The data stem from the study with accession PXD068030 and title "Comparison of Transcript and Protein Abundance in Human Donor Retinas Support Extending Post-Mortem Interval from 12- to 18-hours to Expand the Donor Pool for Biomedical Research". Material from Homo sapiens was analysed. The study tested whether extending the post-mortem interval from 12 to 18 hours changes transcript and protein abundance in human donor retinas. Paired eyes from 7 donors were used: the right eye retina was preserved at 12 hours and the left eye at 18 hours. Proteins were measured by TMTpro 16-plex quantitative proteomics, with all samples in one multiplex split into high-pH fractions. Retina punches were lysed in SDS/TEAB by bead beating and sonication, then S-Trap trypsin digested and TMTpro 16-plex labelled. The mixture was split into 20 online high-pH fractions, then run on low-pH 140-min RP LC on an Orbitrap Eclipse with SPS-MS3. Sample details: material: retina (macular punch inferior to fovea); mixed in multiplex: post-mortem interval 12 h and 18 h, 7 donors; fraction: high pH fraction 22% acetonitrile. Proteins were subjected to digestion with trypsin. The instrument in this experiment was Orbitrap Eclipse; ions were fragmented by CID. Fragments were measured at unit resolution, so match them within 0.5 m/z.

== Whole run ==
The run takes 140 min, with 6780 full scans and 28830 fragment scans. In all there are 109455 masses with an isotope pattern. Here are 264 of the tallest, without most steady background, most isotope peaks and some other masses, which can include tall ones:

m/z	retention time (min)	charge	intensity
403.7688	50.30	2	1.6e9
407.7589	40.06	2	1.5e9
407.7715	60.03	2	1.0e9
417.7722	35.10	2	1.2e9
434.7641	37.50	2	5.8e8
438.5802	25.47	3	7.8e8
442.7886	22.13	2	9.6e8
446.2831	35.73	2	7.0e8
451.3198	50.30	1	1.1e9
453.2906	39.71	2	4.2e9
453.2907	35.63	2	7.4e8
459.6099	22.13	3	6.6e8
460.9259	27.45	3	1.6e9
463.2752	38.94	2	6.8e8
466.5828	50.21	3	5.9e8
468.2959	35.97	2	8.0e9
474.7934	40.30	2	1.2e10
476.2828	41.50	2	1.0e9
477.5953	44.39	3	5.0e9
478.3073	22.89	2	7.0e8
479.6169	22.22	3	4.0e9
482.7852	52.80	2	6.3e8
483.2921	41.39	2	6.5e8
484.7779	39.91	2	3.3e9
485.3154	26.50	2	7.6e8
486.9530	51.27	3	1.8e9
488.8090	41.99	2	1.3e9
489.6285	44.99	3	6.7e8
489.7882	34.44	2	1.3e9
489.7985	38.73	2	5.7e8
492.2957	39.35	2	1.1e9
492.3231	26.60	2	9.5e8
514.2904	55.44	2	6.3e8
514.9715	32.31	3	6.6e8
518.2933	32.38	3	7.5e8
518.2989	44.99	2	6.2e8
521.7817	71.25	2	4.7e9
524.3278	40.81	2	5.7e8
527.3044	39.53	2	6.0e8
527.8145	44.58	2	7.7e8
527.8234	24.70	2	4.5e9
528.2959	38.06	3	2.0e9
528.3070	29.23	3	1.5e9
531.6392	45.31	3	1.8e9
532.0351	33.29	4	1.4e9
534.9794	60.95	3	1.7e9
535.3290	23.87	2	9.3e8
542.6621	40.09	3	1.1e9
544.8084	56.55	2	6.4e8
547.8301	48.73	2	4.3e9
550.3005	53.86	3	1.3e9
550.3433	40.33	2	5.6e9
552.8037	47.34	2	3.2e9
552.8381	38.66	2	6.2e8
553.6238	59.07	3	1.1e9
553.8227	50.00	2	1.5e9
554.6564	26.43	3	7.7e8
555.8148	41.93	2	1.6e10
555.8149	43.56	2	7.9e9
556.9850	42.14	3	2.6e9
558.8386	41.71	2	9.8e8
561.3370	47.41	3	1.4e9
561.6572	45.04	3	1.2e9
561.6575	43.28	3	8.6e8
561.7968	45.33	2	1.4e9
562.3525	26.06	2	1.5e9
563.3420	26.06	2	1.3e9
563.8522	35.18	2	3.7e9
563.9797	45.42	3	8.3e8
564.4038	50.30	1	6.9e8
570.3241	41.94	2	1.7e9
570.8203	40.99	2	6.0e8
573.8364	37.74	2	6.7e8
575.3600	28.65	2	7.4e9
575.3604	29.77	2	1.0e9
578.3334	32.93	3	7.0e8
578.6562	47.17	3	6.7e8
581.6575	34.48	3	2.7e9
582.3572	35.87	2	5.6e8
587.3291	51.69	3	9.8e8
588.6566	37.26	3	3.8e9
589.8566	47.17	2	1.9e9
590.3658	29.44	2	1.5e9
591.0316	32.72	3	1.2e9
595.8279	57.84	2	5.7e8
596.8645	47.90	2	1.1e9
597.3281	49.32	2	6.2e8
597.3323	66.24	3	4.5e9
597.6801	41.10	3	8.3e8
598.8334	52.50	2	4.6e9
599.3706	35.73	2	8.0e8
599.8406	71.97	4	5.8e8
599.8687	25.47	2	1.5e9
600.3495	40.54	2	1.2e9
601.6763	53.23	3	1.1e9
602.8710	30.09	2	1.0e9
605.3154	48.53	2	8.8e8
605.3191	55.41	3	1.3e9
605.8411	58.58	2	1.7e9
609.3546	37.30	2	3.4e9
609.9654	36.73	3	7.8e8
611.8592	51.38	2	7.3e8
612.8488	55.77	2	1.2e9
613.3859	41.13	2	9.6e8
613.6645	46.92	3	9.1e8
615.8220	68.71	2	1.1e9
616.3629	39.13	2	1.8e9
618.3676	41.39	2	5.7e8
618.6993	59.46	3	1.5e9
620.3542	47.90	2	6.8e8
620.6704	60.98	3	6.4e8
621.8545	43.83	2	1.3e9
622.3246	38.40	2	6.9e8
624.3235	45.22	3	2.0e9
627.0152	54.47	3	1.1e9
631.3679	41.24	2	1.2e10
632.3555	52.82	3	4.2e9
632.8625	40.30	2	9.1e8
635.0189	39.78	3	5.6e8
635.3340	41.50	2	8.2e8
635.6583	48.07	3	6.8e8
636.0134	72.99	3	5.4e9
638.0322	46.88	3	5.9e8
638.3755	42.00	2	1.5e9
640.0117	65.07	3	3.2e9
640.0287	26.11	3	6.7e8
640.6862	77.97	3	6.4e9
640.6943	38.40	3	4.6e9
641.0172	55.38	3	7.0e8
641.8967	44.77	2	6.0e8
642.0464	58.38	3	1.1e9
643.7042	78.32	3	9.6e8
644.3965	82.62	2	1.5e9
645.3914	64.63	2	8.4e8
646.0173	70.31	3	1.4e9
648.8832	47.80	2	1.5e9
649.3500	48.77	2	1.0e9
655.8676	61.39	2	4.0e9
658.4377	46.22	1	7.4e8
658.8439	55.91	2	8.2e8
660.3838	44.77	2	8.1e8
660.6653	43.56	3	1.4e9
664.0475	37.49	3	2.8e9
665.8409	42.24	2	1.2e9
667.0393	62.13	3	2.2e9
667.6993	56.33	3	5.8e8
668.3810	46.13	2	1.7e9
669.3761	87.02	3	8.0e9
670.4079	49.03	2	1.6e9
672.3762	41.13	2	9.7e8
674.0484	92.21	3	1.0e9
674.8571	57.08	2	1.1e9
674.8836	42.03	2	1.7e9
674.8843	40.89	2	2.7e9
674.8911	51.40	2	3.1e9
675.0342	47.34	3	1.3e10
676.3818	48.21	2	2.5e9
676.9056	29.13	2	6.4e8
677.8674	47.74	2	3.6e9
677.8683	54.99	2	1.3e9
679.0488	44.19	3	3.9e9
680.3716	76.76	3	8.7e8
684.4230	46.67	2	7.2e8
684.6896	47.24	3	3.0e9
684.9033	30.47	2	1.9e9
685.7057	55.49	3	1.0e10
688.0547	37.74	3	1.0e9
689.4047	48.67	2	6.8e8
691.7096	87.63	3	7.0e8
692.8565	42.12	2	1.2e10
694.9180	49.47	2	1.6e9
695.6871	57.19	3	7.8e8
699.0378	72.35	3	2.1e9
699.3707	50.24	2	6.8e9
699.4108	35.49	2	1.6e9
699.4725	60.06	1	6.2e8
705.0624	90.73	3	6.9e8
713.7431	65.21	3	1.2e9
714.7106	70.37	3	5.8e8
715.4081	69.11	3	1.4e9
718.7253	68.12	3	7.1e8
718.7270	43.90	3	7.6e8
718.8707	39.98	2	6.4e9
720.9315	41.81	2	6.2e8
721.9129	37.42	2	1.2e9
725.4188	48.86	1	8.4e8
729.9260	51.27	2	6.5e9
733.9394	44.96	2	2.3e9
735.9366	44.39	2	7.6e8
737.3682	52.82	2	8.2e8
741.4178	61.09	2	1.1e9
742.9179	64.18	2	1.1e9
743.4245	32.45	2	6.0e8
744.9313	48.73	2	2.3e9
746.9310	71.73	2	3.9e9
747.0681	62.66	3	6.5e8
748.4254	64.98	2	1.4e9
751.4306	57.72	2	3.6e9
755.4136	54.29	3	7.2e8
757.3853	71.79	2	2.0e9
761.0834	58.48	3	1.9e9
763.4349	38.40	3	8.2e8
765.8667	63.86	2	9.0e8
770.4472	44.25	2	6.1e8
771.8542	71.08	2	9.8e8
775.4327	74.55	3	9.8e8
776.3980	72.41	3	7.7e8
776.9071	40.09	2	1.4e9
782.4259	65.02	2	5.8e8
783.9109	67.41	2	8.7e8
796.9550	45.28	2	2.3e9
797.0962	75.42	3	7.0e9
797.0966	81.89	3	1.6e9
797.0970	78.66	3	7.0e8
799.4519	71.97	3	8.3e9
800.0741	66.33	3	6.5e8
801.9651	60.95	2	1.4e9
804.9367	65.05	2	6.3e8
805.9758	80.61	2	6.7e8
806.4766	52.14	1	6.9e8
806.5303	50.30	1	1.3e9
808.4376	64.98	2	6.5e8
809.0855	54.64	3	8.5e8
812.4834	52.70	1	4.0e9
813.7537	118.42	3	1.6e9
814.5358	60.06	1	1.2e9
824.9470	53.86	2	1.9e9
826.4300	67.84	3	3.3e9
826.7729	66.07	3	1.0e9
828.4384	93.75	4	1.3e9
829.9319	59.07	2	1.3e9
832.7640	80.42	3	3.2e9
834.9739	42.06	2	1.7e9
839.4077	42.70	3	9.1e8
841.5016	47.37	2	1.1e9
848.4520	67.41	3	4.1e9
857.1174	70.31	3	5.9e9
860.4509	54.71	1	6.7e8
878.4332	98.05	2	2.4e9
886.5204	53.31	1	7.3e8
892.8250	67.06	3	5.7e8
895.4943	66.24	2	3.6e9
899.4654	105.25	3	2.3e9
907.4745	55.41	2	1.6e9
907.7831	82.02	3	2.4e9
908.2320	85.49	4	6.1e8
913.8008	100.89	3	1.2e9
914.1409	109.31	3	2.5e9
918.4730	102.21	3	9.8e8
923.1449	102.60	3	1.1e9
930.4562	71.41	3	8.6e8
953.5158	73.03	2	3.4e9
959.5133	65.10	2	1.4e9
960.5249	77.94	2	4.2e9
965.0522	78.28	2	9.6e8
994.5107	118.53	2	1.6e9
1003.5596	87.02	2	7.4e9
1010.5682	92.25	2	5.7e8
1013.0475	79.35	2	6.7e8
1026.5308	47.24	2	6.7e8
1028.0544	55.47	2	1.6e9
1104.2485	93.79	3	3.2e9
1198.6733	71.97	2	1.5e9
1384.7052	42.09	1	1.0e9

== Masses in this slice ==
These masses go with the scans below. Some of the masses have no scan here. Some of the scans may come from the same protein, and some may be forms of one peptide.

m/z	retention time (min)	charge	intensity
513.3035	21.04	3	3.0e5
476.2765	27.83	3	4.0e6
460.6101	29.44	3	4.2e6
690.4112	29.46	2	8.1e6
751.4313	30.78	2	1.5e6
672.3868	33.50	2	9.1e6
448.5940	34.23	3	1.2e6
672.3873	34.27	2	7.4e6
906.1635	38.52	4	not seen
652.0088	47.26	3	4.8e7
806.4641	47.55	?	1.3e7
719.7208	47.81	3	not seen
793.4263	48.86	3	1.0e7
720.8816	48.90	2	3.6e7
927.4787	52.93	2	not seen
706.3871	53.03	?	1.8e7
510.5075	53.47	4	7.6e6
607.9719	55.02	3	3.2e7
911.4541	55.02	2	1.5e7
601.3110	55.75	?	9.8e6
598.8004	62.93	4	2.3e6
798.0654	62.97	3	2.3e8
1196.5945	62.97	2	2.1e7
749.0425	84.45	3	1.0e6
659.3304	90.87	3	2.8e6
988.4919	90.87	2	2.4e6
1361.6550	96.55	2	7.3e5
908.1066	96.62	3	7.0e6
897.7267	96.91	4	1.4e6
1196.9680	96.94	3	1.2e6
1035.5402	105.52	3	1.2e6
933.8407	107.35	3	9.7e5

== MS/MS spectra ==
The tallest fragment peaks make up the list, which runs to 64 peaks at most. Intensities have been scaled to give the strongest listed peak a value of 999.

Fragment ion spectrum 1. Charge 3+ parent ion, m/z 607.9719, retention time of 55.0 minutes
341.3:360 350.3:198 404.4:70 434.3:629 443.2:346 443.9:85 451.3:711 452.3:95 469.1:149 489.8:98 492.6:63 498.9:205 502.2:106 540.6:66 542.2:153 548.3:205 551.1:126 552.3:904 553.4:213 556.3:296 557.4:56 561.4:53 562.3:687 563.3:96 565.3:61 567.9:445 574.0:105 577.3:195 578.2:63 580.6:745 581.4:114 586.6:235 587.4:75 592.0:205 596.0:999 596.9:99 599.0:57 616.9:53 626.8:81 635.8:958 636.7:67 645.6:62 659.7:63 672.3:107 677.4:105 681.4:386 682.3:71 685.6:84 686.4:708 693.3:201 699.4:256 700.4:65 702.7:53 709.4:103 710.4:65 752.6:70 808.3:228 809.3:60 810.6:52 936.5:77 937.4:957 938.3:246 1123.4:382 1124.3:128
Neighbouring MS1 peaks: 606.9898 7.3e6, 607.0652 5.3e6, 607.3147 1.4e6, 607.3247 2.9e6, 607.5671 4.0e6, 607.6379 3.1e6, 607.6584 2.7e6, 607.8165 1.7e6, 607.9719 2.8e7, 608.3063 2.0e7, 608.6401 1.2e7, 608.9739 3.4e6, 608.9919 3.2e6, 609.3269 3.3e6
Peak assignments:
* 451.3 = y1 +K(+304.21)
* 552.3 = y2 +T
* 699.4 = y3 +M(+15.99)
* 350.3 = y3^2
* 443.2 = y4^2 +W
* 565.3 = y6^2 +DE
* 693.3 = b3 +(+304.21)-C(+57.02)DI
* 808.3 = b4 +D
* 937.4 = b5 +E
* 469.1 = b5^2
* 1123.4 = b6 +W
* 562.3 = b6^2
* 635.8 = b7^2 +M(+15.99)
* 686.4 = b8^2 +T
* 681.4 = y3-H2O
* 498.9 = y5-H2O^2
* 556.3 = y6-H2O^2
* 626.8 = b7-H2O^2
* 677.4 = b8-H2O^2
* 452.3 = y1 iso1
* 553.4 = y2 iso1
* 700.4 = y3 iso1
* 809.3 = b4 iso1
* 938.3 = b5 iso1
* 1124.3 = b6 iso1
Peptide call: (+304.21)-C(+57.02)DIDEWM(+15.99)TK(+304.21), probability 0.99

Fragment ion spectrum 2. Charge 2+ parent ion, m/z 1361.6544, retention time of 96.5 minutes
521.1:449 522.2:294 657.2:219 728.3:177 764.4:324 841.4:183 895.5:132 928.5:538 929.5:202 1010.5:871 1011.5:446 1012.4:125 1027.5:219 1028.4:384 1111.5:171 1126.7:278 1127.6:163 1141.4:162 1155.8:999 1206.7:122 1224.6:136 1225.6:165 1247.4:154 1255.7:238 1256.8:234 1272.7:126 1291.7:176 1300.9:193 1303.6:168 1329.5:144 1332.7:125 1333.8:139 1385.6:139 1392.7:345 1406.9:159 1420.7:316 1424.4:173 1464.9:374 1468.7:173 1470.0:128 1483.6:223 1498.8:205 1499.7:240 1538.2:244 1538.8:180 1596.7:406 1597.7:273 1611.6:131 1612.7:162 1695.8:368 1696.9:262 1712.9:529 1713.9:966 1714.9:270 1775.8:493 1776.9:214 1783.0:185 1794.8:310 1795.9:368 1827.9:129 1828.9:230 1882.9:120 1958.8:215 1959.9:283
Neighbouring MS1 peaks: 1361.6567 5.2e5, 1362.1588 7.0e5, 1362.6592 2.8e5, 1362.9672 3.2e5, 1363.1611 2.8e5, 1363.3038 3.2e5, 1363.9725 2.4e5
Peak assignments:
* 728.3 = y5
* 841.4 = y6 +L
* 928.5 = y7 +S
* 1027.5 = y8 +V
* 1126.7 = y9 +V
* 1255.7 = y10 +E
* 1498.8 = y12 +NE
* 1712.9 = y14 +TL
* 1827.9 = y15 +D
* 1958.8 = y16 +M
* 764.4 = b4
* 895.5 = b5 +M
* 1010.5 = b6 +D
* 1111.5 = b7 +T
* 1224.6 = b8 +L
* 1596.7 = b11 +NEE
* 1695.8 = b12 +V
* 1794.8 = b13 +V
* 1206.7 = b8-H2O
* 929.5 = y7 iso1
* 1011.5 = b6 iso1
* 1127.6 = y9 iso1
* 1256.8 = y10 iso1
* 1597.7 = b11 iso1
* 1696.9 = b12 iso1
* 1795.9 = b13 iso1
* 1959.9 = y16 iso1
Peptide call: (+304.21)-GC(+57.02)IEMDTLNEEVVSLYNFER, probability 0.99

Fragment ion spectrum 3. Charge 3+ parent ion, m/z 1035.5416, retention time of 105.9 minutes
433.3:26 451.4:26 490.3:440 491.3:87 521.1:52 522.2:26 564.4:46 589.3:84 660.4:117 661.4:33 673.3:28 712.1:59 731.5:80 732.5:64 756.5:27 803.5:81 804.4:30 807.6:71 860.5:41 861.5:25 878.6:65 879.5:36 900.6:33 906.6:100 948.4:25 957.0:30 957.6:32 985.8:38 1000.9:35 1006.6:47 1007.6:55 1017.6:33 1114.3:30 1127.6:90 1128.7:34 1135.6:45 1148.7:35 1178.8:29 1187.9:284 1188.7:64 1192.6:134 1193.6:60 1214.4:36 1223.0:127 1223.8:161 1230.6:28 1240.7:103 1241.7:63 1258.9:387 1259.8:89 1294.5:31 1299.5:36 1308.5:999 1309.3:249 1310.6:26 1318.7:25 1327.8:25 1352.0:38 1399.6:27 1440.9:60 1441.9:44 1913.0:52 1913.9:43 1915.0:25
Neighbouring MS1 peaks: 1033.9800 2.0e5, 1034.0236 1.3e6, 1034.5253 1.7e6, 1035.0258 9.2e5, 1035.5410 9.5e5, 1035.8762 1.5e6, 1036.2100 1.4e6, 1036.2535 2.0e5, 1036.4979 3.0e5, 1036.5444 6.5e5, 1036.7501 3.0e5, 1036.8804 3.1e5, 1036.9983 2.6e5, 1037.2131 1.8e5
Peak assignments:
* 490.3 = y4
* 589.3 = y5 +V
* 660.4 = y6 +A
* 731.5 = y7 +A
* 878.6 = y8 +F
* 1006.6 = y9 +Q
* 1135.6 = y10 +E
* 1192.6 = y11 +G
* 433.3 = b1 +(+304.21)-Q
* 732.5 = b4 +LGE
* 803.5 = b5 +A
* 860.5 = b6 +G
* 957.6 = b7 +P
* 1127.6 = b9 +AV
* 1240.7 = b10 +L
* 1327.8 = b11 +S
* 1440.9 = b12 +I
* 900.6 = b15^2 +DED
* 1913.0 = b16 +I
* 957.0 = b16^2
* 1187.9 = b20^2
* 1223.0 = b21^2 +A
* 1258.9 = b22^2 +A
* 1308.5 = b23^2 +V
* 1310.6 = b11-NH3
* 491.3 = y4 iso1
* 661.4 = y6 iso1
* 804.4 = b5 iso1
* 879.5 = y8 iso1
* 1128.7 = b9 iso1
* 1193.6 = y11 iso1
* 1241.7 = b10 iso1
* 1441.9 = b12 iso1
* 1913.9 = b16 iso1
Peptide call: (+304.21)-QLGEAGPAVLSIDEDIGEQFAAVSLDR, probability 0.99

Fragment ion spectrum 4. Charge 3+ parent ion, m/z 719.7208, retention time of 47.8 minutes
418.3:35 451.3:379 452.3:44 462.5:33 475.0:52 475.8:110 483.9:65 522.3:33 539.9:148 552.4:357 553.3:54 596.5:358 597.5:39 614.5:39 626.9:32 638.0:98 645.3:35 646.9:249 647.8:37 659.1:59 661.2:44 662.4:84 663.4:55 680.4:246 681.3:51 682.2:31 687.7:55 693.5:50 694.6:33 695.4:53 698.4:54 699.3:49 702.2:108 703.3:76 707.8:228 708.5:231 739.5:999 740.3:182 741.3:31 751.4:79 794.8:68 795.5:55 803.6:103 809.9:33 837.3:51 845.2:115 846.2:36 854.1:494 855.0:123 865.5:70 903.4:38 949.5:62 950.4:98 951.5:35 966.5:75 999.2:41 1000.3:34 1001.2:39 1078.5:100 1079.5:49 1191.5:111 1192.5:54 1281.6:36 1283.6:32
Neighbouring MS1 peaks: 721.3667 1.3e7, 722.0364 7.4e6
Peak assignments:
* 451.3 = y1 +K(+304.21)
* 552.4 = y2 +T
* 680.4 = y3 +Q
* 751.4 = y4 +A
* 865.5 = y5 +N
* 966.5 = y6 +T
* 837.3 = b5
* 950.4 = b6 +L
* 475.8 = b6^2
* 1078.5 = b7 +Q
* 539.9 = b7^2
* 1191.5 = b8 +I
* 596.5 = b8^2
* 646.9 = b9^2 +T
* 739.5 = b11^2 +NA
* 803.6 = b12^2 +Q
* 854.1 = b13^2 +T
* 662.4 = y3-H2O
* 949.5 = y6-NH3
* 638.0 = b9-H2O^2
* 452.3 = y1 iso1
* 553.3 = y2 iso1
* 681.3 = y3 iso1
* 951.5 = b6 iso1
* 1192.5 = b8 iso1
Peptide call: (+304.21)-AADC(+57.02)DLQITNAQTK(+304.21), probability 0.99

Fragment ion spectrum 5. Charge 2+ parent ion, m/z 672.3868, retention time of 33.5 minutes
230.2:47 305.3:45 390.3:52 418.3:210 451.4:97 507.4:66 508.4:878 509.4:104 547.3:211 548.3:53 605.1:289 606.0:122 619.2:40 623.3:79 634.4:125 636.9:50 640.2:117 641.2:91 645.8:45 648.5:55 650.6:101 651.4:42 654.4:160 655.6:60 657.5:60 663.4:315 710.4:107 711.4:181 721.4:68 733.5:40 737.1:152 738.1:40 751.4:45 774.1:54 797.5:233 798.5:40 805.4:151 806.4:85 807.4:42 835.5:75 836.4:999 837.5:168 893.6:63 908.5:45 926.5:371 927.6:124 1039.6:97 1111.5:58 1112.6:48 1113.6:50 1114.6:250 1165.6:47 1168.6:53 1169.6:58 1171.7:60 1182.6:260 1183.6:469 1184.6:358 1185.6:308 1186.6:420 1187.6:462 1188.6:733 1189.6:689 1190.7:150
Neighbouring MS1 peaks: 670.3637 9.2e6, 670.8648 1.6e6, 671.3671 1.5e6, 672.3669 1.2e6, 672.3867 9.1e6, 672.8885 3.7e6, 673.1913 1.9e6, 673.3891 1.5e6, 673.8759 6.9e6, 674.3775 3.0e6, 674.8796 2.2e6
Peak assignments:
* 451.4 = y1 +K(+304.21)
* 508.4 = y2 +G
* 623.3 = y3 +N(+0.98)
* 710.4 = y4 +S
* 797.5 = y5 +S
* 926.5 = y6 +E
* 418.3 = b1 +(+304.21)-L
* 547.3 = b2 +E
* 634.4 = b3 +S
* 721.4 = b4 +S
* 836.4 = b5 +N(+0.98)
* 893.6 = b6 +G
* 908.5 = y6-H2O
* 390.3 = a1
* 663.4 = parent-H2O^2
* 509.4 = y2 iso1
* 548.3 = b2 iso1
* 798.5 = y5 iso1
* 837.5 = b5 iso1
* 927.6 = y6 iso1
Peptide call: (+304.21)-LESSN(+0.98)GK(+304.21), probability 0.99

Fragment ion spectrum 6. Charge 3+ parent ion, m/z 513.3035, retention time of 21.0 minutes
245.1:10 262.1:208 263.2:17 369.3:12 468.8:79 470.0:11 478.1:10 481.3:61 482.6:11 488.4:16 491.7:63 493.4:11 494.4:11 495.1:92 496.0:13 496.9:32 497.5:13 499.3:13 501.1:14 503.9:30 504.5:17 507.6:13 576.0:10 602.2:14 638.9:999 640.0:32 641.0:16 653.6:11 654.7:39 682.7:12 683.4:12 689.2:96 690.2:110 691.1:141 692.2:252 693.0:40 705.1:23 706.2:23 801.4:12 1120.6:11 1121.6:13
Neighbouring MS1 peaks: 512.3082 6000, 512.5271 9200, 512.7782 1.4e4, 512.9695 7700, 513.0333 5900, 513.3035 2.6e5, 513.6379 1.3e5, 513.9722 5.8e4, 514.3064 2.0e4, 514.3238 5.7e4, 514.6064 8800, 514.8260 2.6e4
Peak assignments:
* 262.1 = y2 +SR
* 468.8 = b3^2 +(+304.21)-K(+304.21)AQ
* 638.9 = b6^2 +PQD
Peptide call: (+304.21)-K(+304.21)AQPQDSR, probability 0.60; alternatively something unlisted, probability 0.40

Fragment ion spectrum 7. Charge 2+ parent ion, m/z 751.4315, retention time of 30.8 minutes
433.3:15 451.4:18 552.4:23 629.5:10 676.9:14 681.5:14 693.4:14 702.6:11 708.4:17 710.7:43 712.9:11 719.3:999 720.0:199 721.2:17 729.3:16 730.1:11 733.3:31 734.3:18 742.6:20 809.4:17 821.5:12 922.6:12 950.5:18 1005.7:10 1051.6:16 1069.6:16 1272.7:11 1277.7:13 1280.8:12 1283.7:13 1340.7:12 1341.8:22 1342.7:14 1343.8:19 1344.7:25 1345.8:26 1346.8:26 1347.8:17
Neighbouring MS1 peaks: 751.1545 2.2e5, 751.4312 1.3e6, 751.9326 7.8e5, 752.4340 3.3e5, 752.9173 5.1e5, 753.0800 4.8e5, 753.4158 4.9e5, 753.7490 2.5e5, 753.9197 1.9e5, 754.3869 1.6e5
Peak assignments:
* 451.4 = y1 +K(+304.21)
* 681.5 = y3 +ET
* 742.6 = parent-H2O^2
Peptide call: (+304.21)-QM(+15.99)IQETK(+304.21), probability 0.90

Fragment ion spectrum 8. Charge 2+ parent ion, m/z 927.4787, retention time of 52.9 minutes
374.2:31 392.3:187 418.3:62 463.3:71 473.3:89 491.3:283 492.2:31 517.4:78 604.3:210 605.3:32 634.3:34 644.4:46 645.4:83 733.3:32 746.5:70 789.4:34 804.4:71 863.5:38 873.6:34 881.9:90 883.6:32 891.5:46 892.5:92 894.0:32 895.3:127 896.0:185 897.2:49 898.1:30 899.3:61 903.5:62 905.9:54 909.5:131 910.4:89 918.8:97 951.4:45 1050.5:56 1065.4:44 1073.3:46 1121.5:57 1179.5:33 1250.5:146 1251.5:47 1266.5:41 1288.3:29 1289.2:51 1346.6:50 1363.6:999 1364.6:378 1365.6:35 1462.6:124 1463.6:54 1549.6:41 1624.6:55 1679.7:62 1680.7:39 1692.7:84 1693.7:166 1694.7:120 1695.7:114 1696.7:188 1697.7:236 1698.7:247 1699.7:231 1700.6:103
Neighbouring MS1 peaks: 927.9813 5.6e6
Peak assignments:
* 604.3 = y5
* 733.3 = y6 +E
* 804.4 = y7 +A
* 951.4 = y8 +F
* 1065.4 = y9 +N
* 1179.5 = y10 +N
* 1266.5 = y11 +S
* 1363.6 = y12 +P
* 1462.6 = y13 +V
* 392.3 = b1 +(+304.21)-S
* 491.3 = b2 +V
* 789.4 = b5 +PSN
* 903.5 = b6 +N
* 1050.5 = b7 +F
* 1121.5 = b8 +A
* 1250.5 = b9 +E
* 1679.7 = b13
* 1346.6 = y12-NH3
* 473.3 = b2-H2O
* 1549.6 = b12-NH3
* 463.3 = a2
* 918.8 = parent-H2O^2
* 492.2 = b2 iso1
* 605.3 = y5 iso1
* 1251.5 = b9 iso1
* 1364.6 = y12 iso1
* 1463.6 = y13 iso1
* 1680.7 = b13 iso1
Peptide call: (+304.21)-SVPSNNFAEGC(+57.02)VLR, probability 0.99

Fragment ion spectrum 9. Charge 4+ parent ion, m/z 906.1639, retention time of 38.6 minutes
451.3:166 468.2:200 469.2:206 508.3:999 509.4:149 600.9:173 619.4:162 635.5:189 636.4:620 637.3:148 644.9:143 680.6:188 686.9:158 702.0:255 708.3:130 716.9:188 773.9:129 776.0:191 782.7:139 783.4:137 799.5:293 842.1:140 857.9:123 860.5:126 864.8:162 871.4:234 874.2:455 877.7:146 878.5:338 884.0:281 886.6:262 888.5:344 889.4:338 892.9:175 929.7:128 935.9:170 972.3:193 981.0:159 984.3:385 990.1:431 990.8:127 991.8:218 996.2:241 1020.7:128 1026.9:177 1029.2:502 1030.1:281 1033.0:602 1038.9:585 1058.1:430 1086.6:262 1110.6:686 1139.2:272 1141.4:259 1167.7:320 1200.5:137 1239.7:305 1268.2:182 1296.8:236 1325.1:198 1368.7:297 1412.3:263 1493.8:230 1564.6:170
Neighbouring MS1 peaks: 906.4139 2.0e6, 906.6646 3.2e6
Peak assignments:
* 451.3 = y1 +K(+304.21)
* 508.3 = y2 +G
* 636.4 = y3 +Q
* 799.5 = y4 +Y
* 886.6 = y5 +S
* 702.0 = y13^2
* 981.0 = y19^2
* 686.9 = y20^3 +P
* 1086.6 = y21^2 +N
* 708.3 = b5
* 871.4 = b6 +Y
* 1200.5 = b11
* 1564.6 = b14 +SYN
* 1029.2 = b20^2
* 1110.6 = b21^2 +Y
* 1139.2 = b22^2 +G
* 1167.7 = b23^2 +G
* 1239.7 = b25^2 +GS
* 1268.2 = b26^2 +G
* 1296.8 = b27^2 +G
* 1325.1 = b28^2 +G
* 1368.7 = b29^2 +S
* 1412.3 = b30^2 +S
* 1493.8 = b31^2 +Y
* 619.4 = y3-NH3
* 509.4 = y2 iso1
* 637.3 = y3 iso1
Peptide call: (+304.21)-SGGN(+0.98)SYGSGGASYNPGSHGGYGGGSGGGSSYQGK(+304.21), probability 0.90

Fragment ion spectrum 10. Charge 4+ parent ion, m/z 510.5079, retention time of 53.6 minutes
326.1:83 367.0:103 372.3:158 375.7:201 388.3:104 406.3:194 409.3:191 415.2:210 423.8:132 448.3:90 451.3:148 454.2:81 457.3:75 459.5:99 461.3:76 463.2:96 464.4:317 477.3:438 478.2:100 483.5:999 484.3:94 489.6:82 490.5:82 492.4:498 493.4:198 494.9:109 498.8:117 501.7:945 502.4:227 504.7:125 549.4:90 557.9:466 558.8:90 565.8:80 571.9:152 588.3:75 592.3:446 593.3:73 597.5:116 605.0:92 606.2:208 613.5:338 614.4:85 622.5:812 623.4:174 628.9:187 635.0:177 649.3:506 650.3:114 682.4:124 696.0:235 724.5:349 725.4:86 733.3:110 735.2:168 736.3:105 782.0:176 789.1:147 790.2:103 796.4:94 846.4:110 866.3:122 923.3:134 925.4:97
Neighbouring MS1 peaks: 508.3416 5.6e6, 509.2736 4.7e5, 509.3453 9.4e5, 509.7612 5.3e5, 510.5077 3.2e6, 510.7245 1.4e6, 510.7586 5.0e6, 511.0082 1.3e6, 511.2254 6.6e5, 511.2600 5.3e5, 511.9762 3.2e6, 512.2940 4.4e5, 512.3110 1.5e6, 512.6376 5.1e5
Peak assignments:
* 326.1 = y3 +LGH
* 463.2 = y4 +H
* 733.3 = y7 +GVN
* 846.4 = y8 +I
* 423.8 = y8^2
* 492.4 = y9^2 +H
* 557.9 = y10^2 +M
* 622.5 = y11^2 +E
* 696.0 = y12^2 +F
* 464.4 = y12^3
* 724.5 = y13^2 +G
* 483.5 = y13^3
* 782.0 = y14^2 +D
* 406.3 = b1 +(+304.21)-T
* 477.3 = b2 +A
* 592.3 = b3 +D
* 649.3 = b4 +G
* 796.4 = b5 +F
* 925.4 = b6 +E
* 597.5 = b8^2 +MH
* 682.4 = b10^2 +IG
* 789.1 = b12^2 +VN
* 588.3 = b8-H2O^2
* 478.2 = b2 iso1
* 593.3 = b3 iso1
* 650.3 = b4 iso1
Peptide call: (+304.21)-TADGFEMHIGVNHLGH, probability 0.99

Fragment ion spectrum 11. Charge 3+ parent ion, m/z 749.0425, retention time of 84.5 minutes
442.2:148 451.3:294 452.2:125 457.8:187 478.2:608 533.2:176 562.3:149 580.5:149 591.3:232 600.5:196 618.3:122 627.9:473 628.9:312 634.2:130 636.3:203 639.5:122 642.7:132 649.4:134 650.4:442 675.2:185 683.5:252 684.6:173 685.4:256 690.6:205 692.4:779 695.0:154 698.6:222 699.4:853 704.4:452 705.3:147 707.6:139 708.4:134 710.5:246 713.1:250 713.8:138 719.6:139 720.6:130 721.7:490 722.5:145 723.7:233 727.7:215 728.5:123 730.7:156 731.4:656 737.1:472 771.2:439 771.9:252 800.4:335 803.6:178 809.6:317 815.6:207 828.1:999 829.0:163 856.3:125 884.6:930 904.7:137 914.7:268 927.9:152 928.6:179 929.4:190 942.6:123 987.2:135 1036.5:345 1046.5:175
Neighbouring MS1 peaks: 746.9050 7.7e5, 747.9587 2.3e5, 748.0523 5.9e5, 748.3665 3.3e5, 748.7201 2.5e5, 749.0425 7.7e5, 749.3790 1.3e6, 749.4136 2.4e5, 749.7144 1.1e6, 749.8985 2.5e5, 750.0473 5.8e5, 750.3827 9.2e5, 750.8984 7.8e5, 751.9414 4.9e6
Peak assignments:
* 478.2 = y4
* 591.3 = y5 +L
* 704.4 = y6 +L
* 803.6 = y7 +V
* 1046.5 = y9 +GW
* 719.6 = y12^2 +DM(+15.99)E
* 562.3 = b2 +(+304.21)-QE
* 721.7 = b9^2
* 771.2 = b10^2 +V
* 828.1 = b11^2 +L
* 884.6 = b12^2 +L
* 927.9 = b13^2 +S
* 1036.5 = b15^2 +TD
* 705.3 = y6 iso1
Peptide call: (+304.21)-QEFVDM(+15.99)EGWVLLSTDR, probability 0.90

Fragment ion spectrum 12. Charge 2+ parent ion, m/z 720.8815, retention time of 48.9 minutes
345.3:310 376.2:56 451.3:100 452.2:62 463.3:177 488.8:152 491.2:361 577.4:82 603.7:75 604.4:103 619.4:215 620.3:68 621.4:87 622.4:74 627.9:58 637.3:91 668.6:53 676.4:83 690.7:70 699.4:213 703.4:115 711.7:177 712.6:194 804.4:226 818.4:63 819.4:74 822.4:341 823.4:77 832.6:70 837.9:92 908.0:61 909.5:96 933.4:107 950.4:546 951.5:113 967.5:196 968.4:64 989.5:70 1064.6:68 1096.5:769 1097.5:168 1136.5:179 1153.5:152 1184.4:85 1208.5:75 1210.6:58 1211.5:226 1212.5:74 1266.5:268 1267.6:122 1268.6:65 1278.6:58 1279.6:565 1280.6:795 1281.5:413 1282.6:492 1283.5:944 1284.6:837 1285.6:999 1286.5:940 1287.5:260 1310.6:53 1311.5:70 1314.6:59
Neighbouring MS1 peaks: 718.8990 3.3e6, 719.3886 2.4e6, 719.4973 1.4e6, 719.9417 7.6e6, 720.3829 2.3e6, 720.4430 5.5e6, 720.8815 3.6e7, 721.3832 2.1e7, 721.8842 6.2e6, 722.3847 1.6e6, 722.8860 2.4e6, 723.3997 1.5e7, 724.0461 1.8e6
Peak assignments:
* 345.3 = y3 +GLR
* 637.3 = y5 +YE
* 822.4 = y7 +GQ
* 950.4 = y8 +Q
* 491.2 = b1 +(+304.21)-W
* 619.4 = b2 +Q
* 676.4 = b3 +G
* 804.4 = b4 +Q
* 967.5 = b5 +Y
* 1096.5 = b6 +E
* 1153.5 = b7 +G
* 1266.5 = b8 +L
* 933.4 = y8-NH3
* 1136.5 = b7-NH3
* 463.3 = a1
* 711.7 = parent-H2O^2
* 823.4 = y7 iso1
* 951.5 = y8 iso1
* 968.4 = b5 iso1
* 1097.5 = b6 iso1
* 1267.6 = b8 iso1
Peptide call: (+304.21)-WQGQYEGLR, probability 0.99

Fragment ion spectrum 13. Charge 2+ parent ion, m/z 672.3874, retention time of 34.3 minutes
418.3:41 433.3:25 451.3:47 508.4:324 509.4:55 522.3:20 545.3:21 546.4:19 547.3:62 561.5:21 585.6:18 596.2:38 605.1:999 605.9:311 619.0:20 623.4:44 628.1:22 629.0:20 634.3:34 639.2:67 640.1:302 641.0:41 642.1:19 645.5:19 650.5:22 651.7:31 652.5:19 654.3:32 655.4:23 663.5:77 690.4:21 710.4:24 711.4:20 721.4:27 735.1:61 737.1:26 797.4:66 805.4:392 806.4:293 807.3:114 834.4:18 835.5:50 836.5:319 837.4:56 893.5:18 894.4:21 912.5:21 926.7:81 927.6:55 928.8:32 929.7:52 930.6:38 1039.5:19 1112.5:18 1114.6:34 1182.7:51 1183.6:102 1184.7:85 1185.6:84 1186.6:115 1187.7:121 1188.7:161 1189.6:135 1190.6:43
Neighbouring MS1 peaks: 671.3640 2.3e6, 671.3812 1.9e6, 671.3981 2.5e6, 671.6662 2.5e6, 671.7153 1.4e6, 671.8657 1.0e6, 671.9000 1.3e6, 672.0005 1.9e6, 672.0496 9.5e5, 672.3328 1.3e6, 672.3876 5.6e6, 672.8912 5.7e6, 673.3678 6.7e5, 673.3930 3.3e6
The same precursor as scan 5. Shared peaks include scan 5's b5, b6, y1, y2, y3, y4, y5 and y6.
Peak assignments:
* 451.3 = y1 +K(+304.21)
* 508.4 = y2 +G
* 623.4 = y3 +N(+0.98)
* 710.4 = y4 +S
* 797.4 = y5 +S
* 926.7 = y6 +E
* 418.3 = b1 +(+304.21)-L
* 547.3 = b2 +E
* 634.3 = b3 +S
* 721.4 = b4 +S
* 836.5 = b5 +N(+0.98)
* 893.5 = b6 +G
* 433.3 = y1-H2O
* 663.5 = parent-H2O^2
* 509.4 = y2 iso1
* 837.4 = b5 iso1
* 927.6 = y6 iso1
Peptide call: (+304.21)-LESSN(+0.98)GK(+304.21), probability 0.98

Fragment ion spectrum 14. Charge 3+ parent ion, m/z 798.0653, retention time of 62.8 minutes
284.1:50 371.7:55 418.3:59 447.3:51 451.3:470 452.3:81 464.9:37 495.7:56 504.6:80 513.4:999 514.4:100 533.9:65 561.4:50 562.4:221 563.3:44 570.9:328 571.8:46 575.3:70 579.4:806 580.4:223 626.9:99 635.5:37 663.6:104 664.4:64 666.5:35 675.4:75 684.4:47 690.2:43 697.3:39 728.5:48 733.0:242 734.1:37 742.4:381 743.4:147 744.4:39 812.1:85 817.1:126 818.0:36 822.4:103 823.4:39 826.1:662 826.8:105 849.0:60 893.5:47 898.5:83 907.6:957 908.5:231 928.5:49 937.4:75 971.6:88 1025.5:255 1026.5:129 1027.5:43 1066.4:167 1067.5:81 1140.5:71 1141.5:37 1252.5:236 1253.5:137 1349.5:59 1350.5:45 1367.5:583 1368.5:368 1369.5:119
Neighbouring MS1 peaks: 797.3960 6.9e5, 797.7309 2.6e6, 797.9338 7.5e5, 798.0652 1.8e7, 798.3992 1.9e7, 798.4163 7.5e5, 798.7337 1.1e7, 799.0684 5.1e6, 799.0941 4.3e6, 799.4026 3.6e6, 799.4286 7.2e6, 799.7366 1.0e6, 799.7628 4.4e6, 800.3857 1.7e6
Peak assignments:
* 451.3 = y1 +K(+304.21)
* 579.4 = y2 +Q
* 742.4 = y3 +Y
* 371.7 = y3^2
* 928.5 = y4 +W
* 464.9 = y4^2
* 1025.5 = y5 +P
* 513.4 = y5^2
* 1140.5 = y6 +D
* 570.9 = y6^2
* 635.5 = y7^2 +E
* 663.6 = y8^2 +G
* 728.5 = y9^2 +E
* 418.3 = b1 +(+304.21)-L
* 822.4 = b5
* 937.4 = b6 +D
* 1066.4 = b7 +E
* 533.9 = b7^2
* 1252.5 = b9 +GE
* 626.9 = b9^2
* 1367.5 = b10 +D
* 684.4 = b10^2
* 733.0 = b11^2 +P
* 826.1 = b12^2 +W
* 907.6 = b13^2 +Y
* 971.6 = b14^2 +Q
* 561.4 = y2-H2O
* 1349.5 = b10-H2O
* 817.1 = b12-H2O^2
* 898.5 = b13-H2O^2
* 562.4 = b8^2 or y2-NH3
* 452.3 = y1 iso1
* 580.4 = y2 iso1
* 743.4 = y3 iso1
* 823.4 = b5 iso1
* 1026.5 = y5 iso1
* 1067.5 = b7 iso1
* 1141.5 = y6 iso1
* 1253.5 = b9 iso1
* 1350.5 = b10-H2O iso1
* 1368.5 = b10 iso1
Peptide call: (+304.21)-LSSTEDEGEDPWYQK(+304.21), probability 0.99

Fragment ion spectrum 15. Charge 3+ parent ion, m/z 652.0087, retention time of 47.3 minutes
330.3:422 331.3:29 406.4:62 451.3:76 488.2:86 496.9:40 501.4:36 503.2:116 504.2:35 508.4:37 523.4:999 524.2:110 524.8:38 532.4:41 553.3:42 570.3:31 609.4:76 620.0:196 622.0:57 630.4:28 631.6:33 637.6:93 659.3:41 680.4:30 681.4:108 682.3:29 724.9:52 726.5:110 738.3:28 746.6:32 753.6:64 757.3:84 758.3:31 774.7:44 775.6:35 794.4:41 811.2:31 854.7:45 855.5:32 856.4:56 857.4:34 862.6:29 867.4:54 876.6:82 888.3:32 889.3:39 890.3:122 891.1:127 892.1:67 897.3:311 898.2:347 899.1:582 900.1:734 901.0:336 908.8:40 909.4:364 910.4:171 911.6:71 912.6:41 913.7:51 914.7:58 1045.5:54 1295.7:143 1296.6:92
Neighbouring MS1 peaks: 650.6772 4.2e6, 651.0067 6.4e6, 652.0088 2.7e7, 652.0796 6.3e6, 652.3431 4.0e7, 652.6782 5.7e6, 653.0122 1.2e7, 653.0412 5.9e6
Peak assignments:
* 503.2 = y4
* 659.3 = y5 +R
* 330.3 = y5^2
* 1045.5 = y9
* 523.4 = y9^2
* 637.6 = y11^2 +LD
* 553.3 = b2 +(+304.21)-TF
* 681.4 = b3 +Q
* 794.4 = b4 +L
* 909.4 = b5 +D
* 1295.7 = b9
* 726.5 = b10^2 +R
* 890.3 = b13^2 +PC(+57.02)A
* 757.3 = y6-NH3
* 504.2 = y4 iso1
* 682.3 = b3 iso1
* 758.3 = y6-NH3 iso1
* 910.4 = b5 iso1
* 1296.6 = b9 iso1
Peptide call: (+304.21)-TFQLDTAVDRPC(+57.02)AR, probability 0.99

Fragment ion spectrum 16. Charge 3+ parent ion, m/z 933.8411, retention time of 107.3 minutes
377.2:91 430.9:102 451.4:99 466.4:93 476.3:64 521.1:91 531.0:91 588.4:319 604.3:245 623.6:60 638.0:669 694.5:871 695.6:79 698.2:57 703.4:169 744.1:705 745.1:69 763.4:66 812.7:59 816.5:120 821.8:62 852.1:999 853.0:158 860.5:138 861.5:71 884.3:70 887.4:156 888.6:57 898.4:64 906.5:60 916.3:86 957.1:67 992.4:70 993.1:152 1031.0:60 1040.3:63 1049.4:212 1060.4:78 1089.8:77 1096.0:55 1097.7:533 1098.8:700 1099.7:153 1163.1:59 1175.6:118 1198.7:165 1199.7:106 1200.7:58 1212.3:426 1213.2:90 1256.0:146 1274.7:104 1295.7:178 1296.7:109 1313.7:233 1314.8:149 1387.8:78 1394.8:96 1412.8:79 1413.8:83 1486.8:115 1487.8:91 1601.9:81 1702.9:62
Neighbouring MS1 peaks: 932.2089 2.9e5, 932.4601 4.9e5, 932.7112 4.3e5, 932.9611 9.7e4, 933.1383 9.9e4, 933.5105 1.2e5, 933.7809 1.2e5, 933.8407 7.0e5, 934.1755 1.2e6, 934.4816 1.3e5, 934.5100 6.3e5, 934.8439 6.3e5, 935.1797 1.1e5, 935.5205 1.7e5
Peak assignments:
* 377.2 = y3 +SDR
* 476.3 = y4 +V
* 604.3 = y5 +Q
* 703.4 = y6 +V
* 816.5 = y7 +L
* 887.4 = y8 +A
* 1097.7 = y10 +PI
* 1198.7 = y11 +T
* 1313.7 = y12 +D
* 1412.8 = y13 +V
* 763.4 = y14^2 +L
* 860.5 = b6
* 430.9 = b6^2
* 466.4 = b7^2 +A
* 531.0 = b8^2 +E
* 1175.6 = b9 +D
* 588.4 = b9^2
* 1274.7 = b10 +V
* 638.0 = b10^2
* 1387.8 = b11 +L
* 694.5 = b11^2
* 1486.8 = b12 +V
* 744.1 = b12^2
* 1601.9 = b13 +D
* 1702.9 = b14 +T
* 852.1 = b14^2
* 957.1 = b16^2 +PI
* 1049.4 = b18^2 +AL
* 1098.8 = b19^2 +V
* 1212.3 = b21^2 +QV
* 1256.0 = b22^2 +S
* 1295.7 = y12-H2O
* 1394.8 = y13-H2O
* 1040.3 = b18-H2O^2
* 1089.8 = b19-H2O^2
* 1199.7 = y11 iso1
* 1296.7 = y12-H2O iso1
* 1314.8 = y12 iso1
* 1413.8 = y13 iso1
* 1487.8 = b12 iso1
Peptide call: (+304.21)-DGVANVAEDVLVDTPIALVQVSDR, probability 0.99

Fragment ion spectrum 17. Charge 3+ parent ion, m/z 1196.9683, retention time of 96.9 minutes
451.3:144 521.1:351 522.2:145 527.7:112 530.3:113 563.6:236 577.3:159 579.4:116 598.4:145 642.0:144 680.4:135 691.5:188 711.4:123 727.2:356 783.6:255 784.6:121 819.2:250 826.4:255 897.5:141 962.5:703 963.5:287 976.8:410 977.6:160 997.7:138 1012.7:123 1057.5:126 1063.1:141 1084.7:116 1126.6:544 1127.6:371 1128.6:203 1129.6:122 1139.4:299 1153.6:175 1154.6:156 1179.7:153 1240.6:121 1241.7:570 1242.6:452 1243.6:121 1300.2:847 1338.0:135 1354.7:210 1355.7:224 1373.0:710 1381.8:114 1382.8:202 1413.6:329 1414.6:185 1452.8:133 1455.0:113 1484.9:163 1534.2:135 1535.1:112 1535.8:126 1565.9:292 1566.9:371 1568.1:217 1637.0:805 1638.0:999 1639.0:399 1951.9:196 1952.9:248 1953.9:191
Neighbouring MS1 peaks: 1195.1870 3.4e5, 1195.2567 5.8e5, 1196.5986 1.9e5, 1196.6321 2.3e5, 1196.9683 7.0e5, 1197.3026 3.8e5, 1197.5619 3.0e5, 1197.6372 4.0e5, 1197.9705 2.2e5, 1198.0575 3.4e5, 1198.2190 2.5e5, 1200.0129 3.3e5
Peak assignments:
* 451.3 = y1 +K(+304.21)
* 579.4 = y2 +Q
* 680.4 = y3 +T
* 1126.6 = y7
* 1241.7 = y8 +D
* 1354.7 = y9 +L
* 1951.9 = y14
* 976.8 = y14^2
* 530.3 = b3 +(+304.21)-GPA
* 997.7 = b7
* 642.0 = b10^2 +GVE
* 1381.8 = b11 +V
* 1452.8 = b12 +A
* 727.2 = b12^2
* 1565.9 = b13 +L
* 1637.0 = b14 +A
* 819.2 = b14^2
* 1455.0 = b25^2
* 1153.6 = b9 or y18^2
* 1127.6 = y7 iso1
* 1242.6 = y8 iso1
* 1355.7 = y9 iso1
* 1638.0 = b14 iso1
* 1952.9 = y14 iso1
Peptide call: (+304.21)-GPAPELQGVEVALAPEELELDPM(+15.99)AMTQK(+304.21) with an M+1 precursor, probability 0.45; alternatively (+304.21)-GPAPELQGVEVALAPEELELDPMAM(+15.99)TQK(+304.21) with an M+1 precursor, probability 0.40; alternatively something unlisted, probability 0.15
Localization is not certain.

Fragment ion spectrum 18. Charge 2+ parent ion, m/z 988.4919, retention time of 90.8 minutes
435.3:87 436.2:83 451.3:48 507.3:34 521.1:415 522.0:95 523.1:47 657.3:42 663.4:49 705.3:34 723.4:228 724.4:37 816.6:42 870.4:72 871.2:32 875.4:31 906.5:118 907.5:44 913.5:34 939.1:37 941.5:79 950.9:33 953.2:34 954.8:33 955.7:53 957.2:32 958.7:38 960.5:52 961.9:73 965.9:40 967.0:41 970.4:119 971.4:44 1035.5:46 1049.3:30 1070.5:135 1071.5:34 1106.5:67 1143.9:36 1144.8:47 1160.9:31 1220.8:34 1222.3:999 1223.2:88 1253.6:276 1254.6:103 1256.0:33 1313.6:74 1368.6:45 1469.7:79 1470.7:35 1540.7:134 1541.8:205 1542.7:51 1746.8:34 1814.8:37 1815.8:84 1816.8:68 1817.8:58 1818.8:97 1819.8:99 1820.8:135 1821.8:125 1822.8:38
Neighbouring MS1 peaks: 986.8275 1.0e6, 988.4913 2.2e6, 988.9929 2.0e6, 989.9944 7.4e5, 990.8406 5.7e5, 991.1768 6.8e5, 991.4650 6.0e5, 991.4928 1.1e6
Peak assignments:
* 435.3 = y3 +LFR
* 663.4 = y5 +LD
* 906.5 = y7 +NE
* 1035.5 = y8 +E
* 1106.5 = y9 +A
* 1253.6 = y10 +F
* 1368.6 = y11 +D
* 1469.7 = y12 +T
* 1540.7 = y13 +A
* 436.2 = b1 +(+304.21)-M
* 507.3 = b2 +A
* 723.4 = b4 +TD
* 870.4 = b5 +F
* 941.5 = b6 +A
* 1070.5 = b7 +E
* 1313.6 = b9 +NE
* 1541.8 = b11 +LD
* 705.3 = b4-H2O
* 913.5 = a6
* 724.4 = b4 iso1
* 871.2 = b5 iso1
* 907.5 = y7 iso1
* 1071.5 = b7 iso1
* 1254.6 = y10 iso1
* 1470.7 = y12 iso1
* 1542.7 = b11 iso1
Peptide call: (+304.21)-MATDFAENELDLFR, probability 0.99

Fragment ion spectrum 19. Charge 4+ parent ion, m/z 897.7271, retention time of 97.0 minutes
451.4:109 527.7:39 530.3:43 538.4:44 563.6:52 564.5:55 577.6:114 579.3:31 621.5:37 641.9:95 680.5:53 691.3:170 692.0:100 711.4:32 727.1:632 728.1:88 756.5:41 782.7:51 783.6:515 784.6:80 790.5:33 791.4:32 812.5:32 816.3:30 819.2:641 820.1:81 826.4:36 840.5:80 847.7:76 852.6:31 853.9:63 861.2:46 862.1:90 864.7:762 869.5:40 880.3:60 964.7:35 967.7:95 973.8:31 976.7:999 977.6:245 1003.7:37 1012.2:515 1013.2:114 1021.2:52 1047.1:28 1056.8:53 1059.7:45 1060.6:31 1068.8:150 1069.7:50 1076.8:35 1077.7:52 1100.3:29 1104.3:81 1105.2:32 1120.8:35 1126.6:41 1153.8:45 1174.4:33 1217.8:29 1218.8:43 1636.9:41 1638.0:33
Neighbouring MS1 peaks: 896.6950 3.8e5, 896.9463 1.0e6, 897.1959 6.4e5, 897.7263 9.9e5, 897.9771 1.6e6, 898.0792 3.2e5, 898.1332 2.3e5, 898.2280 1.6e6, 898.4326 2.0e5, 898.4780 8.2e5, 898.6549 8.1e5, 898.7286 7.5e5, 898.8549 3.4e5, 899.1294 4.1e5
Peak assignments:
* 451.4 = y1 +K(+304.21)
* 579.3 = y2 +Q
* 680.5 = y3 +T
* 1126.6 = y7
* 621.5 = y8^2 +D
* 976.7 = y14^2
* 1012.2 = y15^2 +A
* 1068.8 = y16^2 +L
* 1104.3 = y17^2 +A
* 530.3 = b3 +(+304.21)-GPA
* 756.5 = b5 +PE
* 869.5 = b6 +L
* 577.6 = b9^2 +QGV
* 641.9 = b10^2 +E
* 691.3 = b11^2 +V
* 727.1 = b12^2 +A
* 783.6 = b13^2 +L
* 1636.9 = b14 +A
* 819.2 = b14^2
* 1174.4 = b20^2
* 967.7 = y14-H2O^2
* 1638.0 = b14 iso1
Peptide call: (+304.21)-GPAPELQGVEVALAPEELELDPMAM(+15.99)TQK(+304.21), probability 0.50; alternatively (+304.21)-GPAPELQGVEVALAPEELELDPM(+15.99)AMTQK(+304.21), probability 0.40
Localization is not certain.

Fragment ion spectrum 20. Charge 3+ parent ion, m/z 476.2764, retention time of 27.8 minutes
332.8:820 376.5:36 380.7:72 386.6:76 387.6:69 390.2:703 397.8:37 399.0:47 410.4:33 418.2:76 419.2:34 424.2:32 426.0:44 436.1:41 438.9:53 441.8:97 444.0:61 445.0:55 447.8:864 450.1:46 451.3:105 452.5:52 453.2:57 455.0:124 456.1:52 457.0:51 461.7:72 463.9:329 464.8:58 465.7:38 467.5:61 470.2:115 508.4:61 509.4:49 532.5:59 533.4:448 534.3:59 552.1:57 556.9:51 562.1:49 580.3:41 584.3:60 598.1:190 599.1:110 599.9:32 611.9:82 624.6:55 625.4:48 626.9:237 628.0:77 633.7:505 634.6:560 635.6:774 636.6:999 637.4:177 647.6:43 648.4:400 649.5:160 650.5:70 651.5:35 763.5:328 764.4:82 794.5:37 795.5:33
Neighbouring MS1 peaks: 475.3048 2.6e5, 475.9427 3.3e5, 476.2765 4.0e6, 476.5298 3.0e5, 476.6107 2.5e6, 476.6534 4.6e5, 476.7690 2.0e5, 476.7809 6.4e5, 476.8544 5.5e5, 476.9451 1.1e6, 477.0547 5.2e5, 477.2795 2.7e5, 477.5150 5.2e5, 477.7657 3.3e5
Peak assignments:
* 332.8 = y3^2 +K(+304.21)GR
* 447.8 = y5^2 +DD
* 533.4 = b2 +(+304.21)-ID
* 648.4 = b3 +D
* 763.5 = b4 +D
* 626.9 = b6^2 +K(+304.21)G
* 390.2 = y4^2 or a1
* 534.3 = b2 iso1
* 649.5 = b3 iso1
* 764.4 = b4 iso1
Peptide call: (+304.21)-IDDDK(+304.21)GR, probability 0.98

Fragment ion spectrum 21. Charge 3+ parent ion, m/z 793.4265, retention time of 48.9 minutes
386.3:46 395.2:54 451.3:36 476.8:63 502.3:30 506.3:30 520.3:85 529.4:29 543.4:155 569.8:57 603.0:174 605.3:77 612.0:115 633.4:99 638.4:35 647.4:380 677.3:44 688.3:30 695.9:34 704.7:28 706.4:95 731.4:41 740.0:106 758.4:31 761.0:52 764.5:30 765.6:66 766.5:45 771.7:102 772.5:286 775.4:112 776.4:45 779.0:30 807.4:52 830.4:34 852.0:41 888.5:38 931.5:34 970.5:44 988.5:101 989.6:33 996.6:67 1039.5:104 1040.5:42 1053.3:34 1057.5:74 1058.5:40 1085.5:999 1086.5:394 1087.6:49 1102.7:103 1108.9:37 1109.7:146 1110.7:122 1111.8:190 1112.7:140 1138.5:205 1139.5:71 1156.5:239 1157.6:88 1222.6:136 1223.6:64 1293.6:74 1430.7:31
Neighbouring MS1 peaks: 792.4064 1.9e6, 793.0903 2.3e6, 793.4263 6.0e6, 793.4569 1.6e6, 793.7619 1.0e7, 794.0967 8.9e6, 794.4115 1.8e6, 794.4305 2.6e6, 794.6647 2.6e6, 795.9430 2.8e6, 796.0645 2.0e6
Peak assignments:
* 731.4 = y6
* 830.4 = y7 +V
* 931.5 = y8 +T
* 988.5 = y9 +G
* 1085.5 = y10 +P
* 543.4 = y10^2
* 1222.6 = y11 +H
* 612.0 = y11^2
* 506.3 = b3 +(+304.21)-GSG
* 605.3 = b4 +V
* 706.4 = b5 +T
* 807.4 = b6 +T
* 1057.5 = b8 +YS
* 1156.5 = b9 +V
* 1293.6 = b10 +H
* 647.4 = b10^2
* 888.5 = b15^2
* 996.6 = b17^2 +SE
* 1102.7 = b19^2 +LV
* 603.0 = y11-H2O^2
* 688.3 = b5-H2O
* 1039.5 = b8-H2O
* 1138.5 = b9-H2O
* 989.6 = y9 iso1
* 1040.5 = b8-H2O iso1
* 1058.5 = b8 iso1
* 1086.5 = y10 iso1
* 1139.5 = b9-H2O iso1
* 1157.6 = b9 iso1
* 1223.6 = y11 iso1
Peptide call: (+304.21)-GSGVTTYSVHPGTVQSELVR, probability 0.99

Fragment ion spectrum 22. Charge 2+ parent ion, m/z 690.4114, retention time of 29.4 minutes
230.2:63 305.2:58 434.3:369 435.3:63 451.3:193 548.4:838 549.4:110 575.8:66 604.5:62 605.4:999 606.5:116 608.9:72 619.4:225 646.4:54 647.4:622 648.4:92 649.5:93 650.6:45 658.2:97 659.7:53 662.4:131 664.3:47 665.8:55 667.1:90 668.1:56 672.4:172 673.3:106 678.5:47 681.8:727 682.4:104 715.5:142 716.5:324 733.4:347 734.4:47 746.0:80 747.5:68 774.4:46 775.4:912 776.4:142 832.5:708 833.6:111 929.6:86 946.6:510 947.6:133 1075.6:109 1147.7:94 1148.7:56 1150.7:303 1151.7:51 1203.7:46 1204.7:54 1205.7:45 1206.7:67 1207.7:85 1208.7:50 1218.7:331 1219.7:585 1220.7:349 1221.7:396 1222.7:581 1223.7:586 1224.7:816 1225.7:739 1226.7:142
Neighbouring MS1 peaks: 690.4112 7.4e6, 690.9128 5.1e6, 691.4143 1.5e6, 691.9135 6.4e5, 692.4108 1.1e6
Peak assignments:
* 451.3 = y1 +K(+304.21)
* 548.4 = y2 +P
* 605.4 = y3 +G
* 733.4 = y4 +Q
* 832.5 = y5 +V
* 946.6 = y6 +N
* 434.3 = b1 +(+304.21)-E
* 647.4 = b3 +NV
* 775.4 = b4 +Q
* 715.5 = y4-H2O
* 619.4 = a3
* 747.5 = a4
* 929.6 = b6 or y6-NH3
* 681.8 = parent-H2O^2
* 435.3 = b1 iso1
* 549.4 = y2 iso1
* 606.5 = y3 iso1
* 648.4 = b3 iso1
* 734.4 = y4 iso1
* 776.4 = b4 iso1
* 833.6 = y5 iso1
* 947.6 = y6 iso1
Peptide call: (+304.21)-ENVQGPK(+304.21), probability 0.98

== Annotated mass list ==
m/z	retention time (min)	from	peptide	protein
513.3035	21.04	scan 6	(+304.21)-K(+304.21)AQPQDSR (uncertain)	SF3B2, if the peptide is right
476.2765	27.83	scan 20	(+304.21)-IDDDK(+304.21)GR	PHKB
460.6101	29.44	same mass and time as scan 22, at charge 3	(+304.21)-ENVQGPK(+304.21)	LAMA5
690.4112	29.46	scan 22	(+304.21)-ENVQGPK(+304.21)	LAMA5
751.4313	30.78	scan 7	(+304.21)-QM(+15.99)IQETK(+304.21)	LAMA5
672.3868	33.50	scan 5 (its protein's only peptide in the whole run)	(+304.21)-LESSN(+0.98)GK(+304.21)	LUC7L (rests on one peptide)
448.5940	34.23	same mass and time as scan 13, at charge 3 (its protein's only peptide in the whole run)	(+304.21)-LESSN(+0.98)GK(+304.21)	LUC7L (rests on one peptide)
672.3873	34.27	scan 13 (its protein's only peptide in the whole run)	(+304.21)-LESSN(+0.98)GK(+304.21)	LUC7L (rests on one peptide)
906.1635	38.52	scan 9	(+304.21)-SGGN(+0.98)SYGSGGASYNPGSHGGYGGGSGGGSSYQGK(+304.21)	ILF3
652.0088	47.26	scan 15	(+304.21)-TFQLDTAVDRPC(+57.02)AR	LAMA5
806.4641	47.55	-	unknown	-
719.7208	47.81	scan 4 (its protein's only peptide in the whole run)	(+304.21)-AADC(+57.02)DLQITNAQTK(+304.21)	RBBP6 (rests on one peptide)
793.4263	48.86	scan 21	(+304.21)-GSGVTTYSVHPGTVQSELVR	RDH11
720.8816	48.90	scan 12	(+304.21)-WQGQYEGLR	LAMA5
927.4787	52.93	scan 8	(+304.21)-SVPSNNFAEGC(+57.02)VLR	LAMA5
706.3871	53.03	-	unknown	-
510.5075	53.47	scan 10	(+304.21)-TADGFEMHIGVNHLGH	RDH11
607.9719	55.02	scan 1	(+304.21)-C(+57.02)DIDEWM(+15.99)TK(+304.21)	RS1
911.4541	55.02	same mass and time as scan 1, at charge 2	(+304.21)-C(+57.02)DIDEWM(+15.99)TK(+304.21)	RS1
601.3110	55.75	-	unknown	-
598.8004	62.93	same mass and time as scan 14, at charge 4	(+304.21)-LSSTEDEGEDPWYQK(+304.21)	RS1
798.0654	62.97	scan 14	(+304.21)-LSSTEDEGEDPWYQK(+304.21)	RS1
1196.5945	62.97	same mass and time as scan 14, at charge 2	(+304.21)-LSSTEDEGEDPWYQK(+304.21)	RS1
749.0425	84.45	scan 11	(+304.21)-QEFVDM(+15.99)EGWVLLSTDR	LAMA5
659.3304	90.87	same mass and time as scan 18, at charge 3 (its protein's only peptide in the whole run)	(+304.21)-MATDFAENELDLFR	NSMCE1 (rests on one peptide)
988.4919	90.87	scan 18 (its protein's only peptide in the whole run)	(+304.21)-MATDFAENELDLFR	NSMCE1 (rests on one peptide)
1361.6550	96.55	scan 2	(+304.21)-GC(+57.02)IEMDTLNEEVVSLYNFER	LAMA5
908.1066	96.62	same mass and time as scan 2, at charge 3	(+304.21)-GC(+57.02)IEMDTLNEEVVSLYNFER	LAMA5
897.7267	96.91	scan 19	(+304.21)-GPAPELQGVEVALAPEELELDPMAM(+15.99)TQK(+304.21) (site uncertain)	SF3B2
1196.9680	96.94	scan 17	(+304.21)-GPAPELQGVEVALAPEELELDPM(+15.99)AMTQK(+304.21) with an M+1 precursor (site uncertain)	SF3B2
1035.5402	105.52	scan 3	(+304.21)-QLGEAGPAVLSIDEDIGEQFAAVSLDR	LAMA5
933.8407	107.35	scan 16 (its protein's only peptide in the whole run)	(+304.21)-DGVANVAEDVLVDTPIALVQVSDR	PCDH7 (rests on one peptide)

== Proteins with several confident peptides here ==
- Scans 1 and 14: 2 peptides of Retinoschisin (RS1, O15537). These scans cover residues 22-36 and 142-150 of its 224 residues.
- Scans 2, 3, 7, 8, 11, 12, 15 and 22: 8 peptides of Laminin subunit alpha-5 (LAMA5, O15230). These scans cover residues 1600-1606, 1645-1660, 1918-1931, 2660-2668, 2809-2835, 2849-2855 and 2898-2931 of its 3695 residues.
- Scans 10 and 21: 2 peptides of Retinol dehydrogenase 11 (RDH11, Q8TC12). These scans cover residues 138-153 and 222-241 of its 318 residues.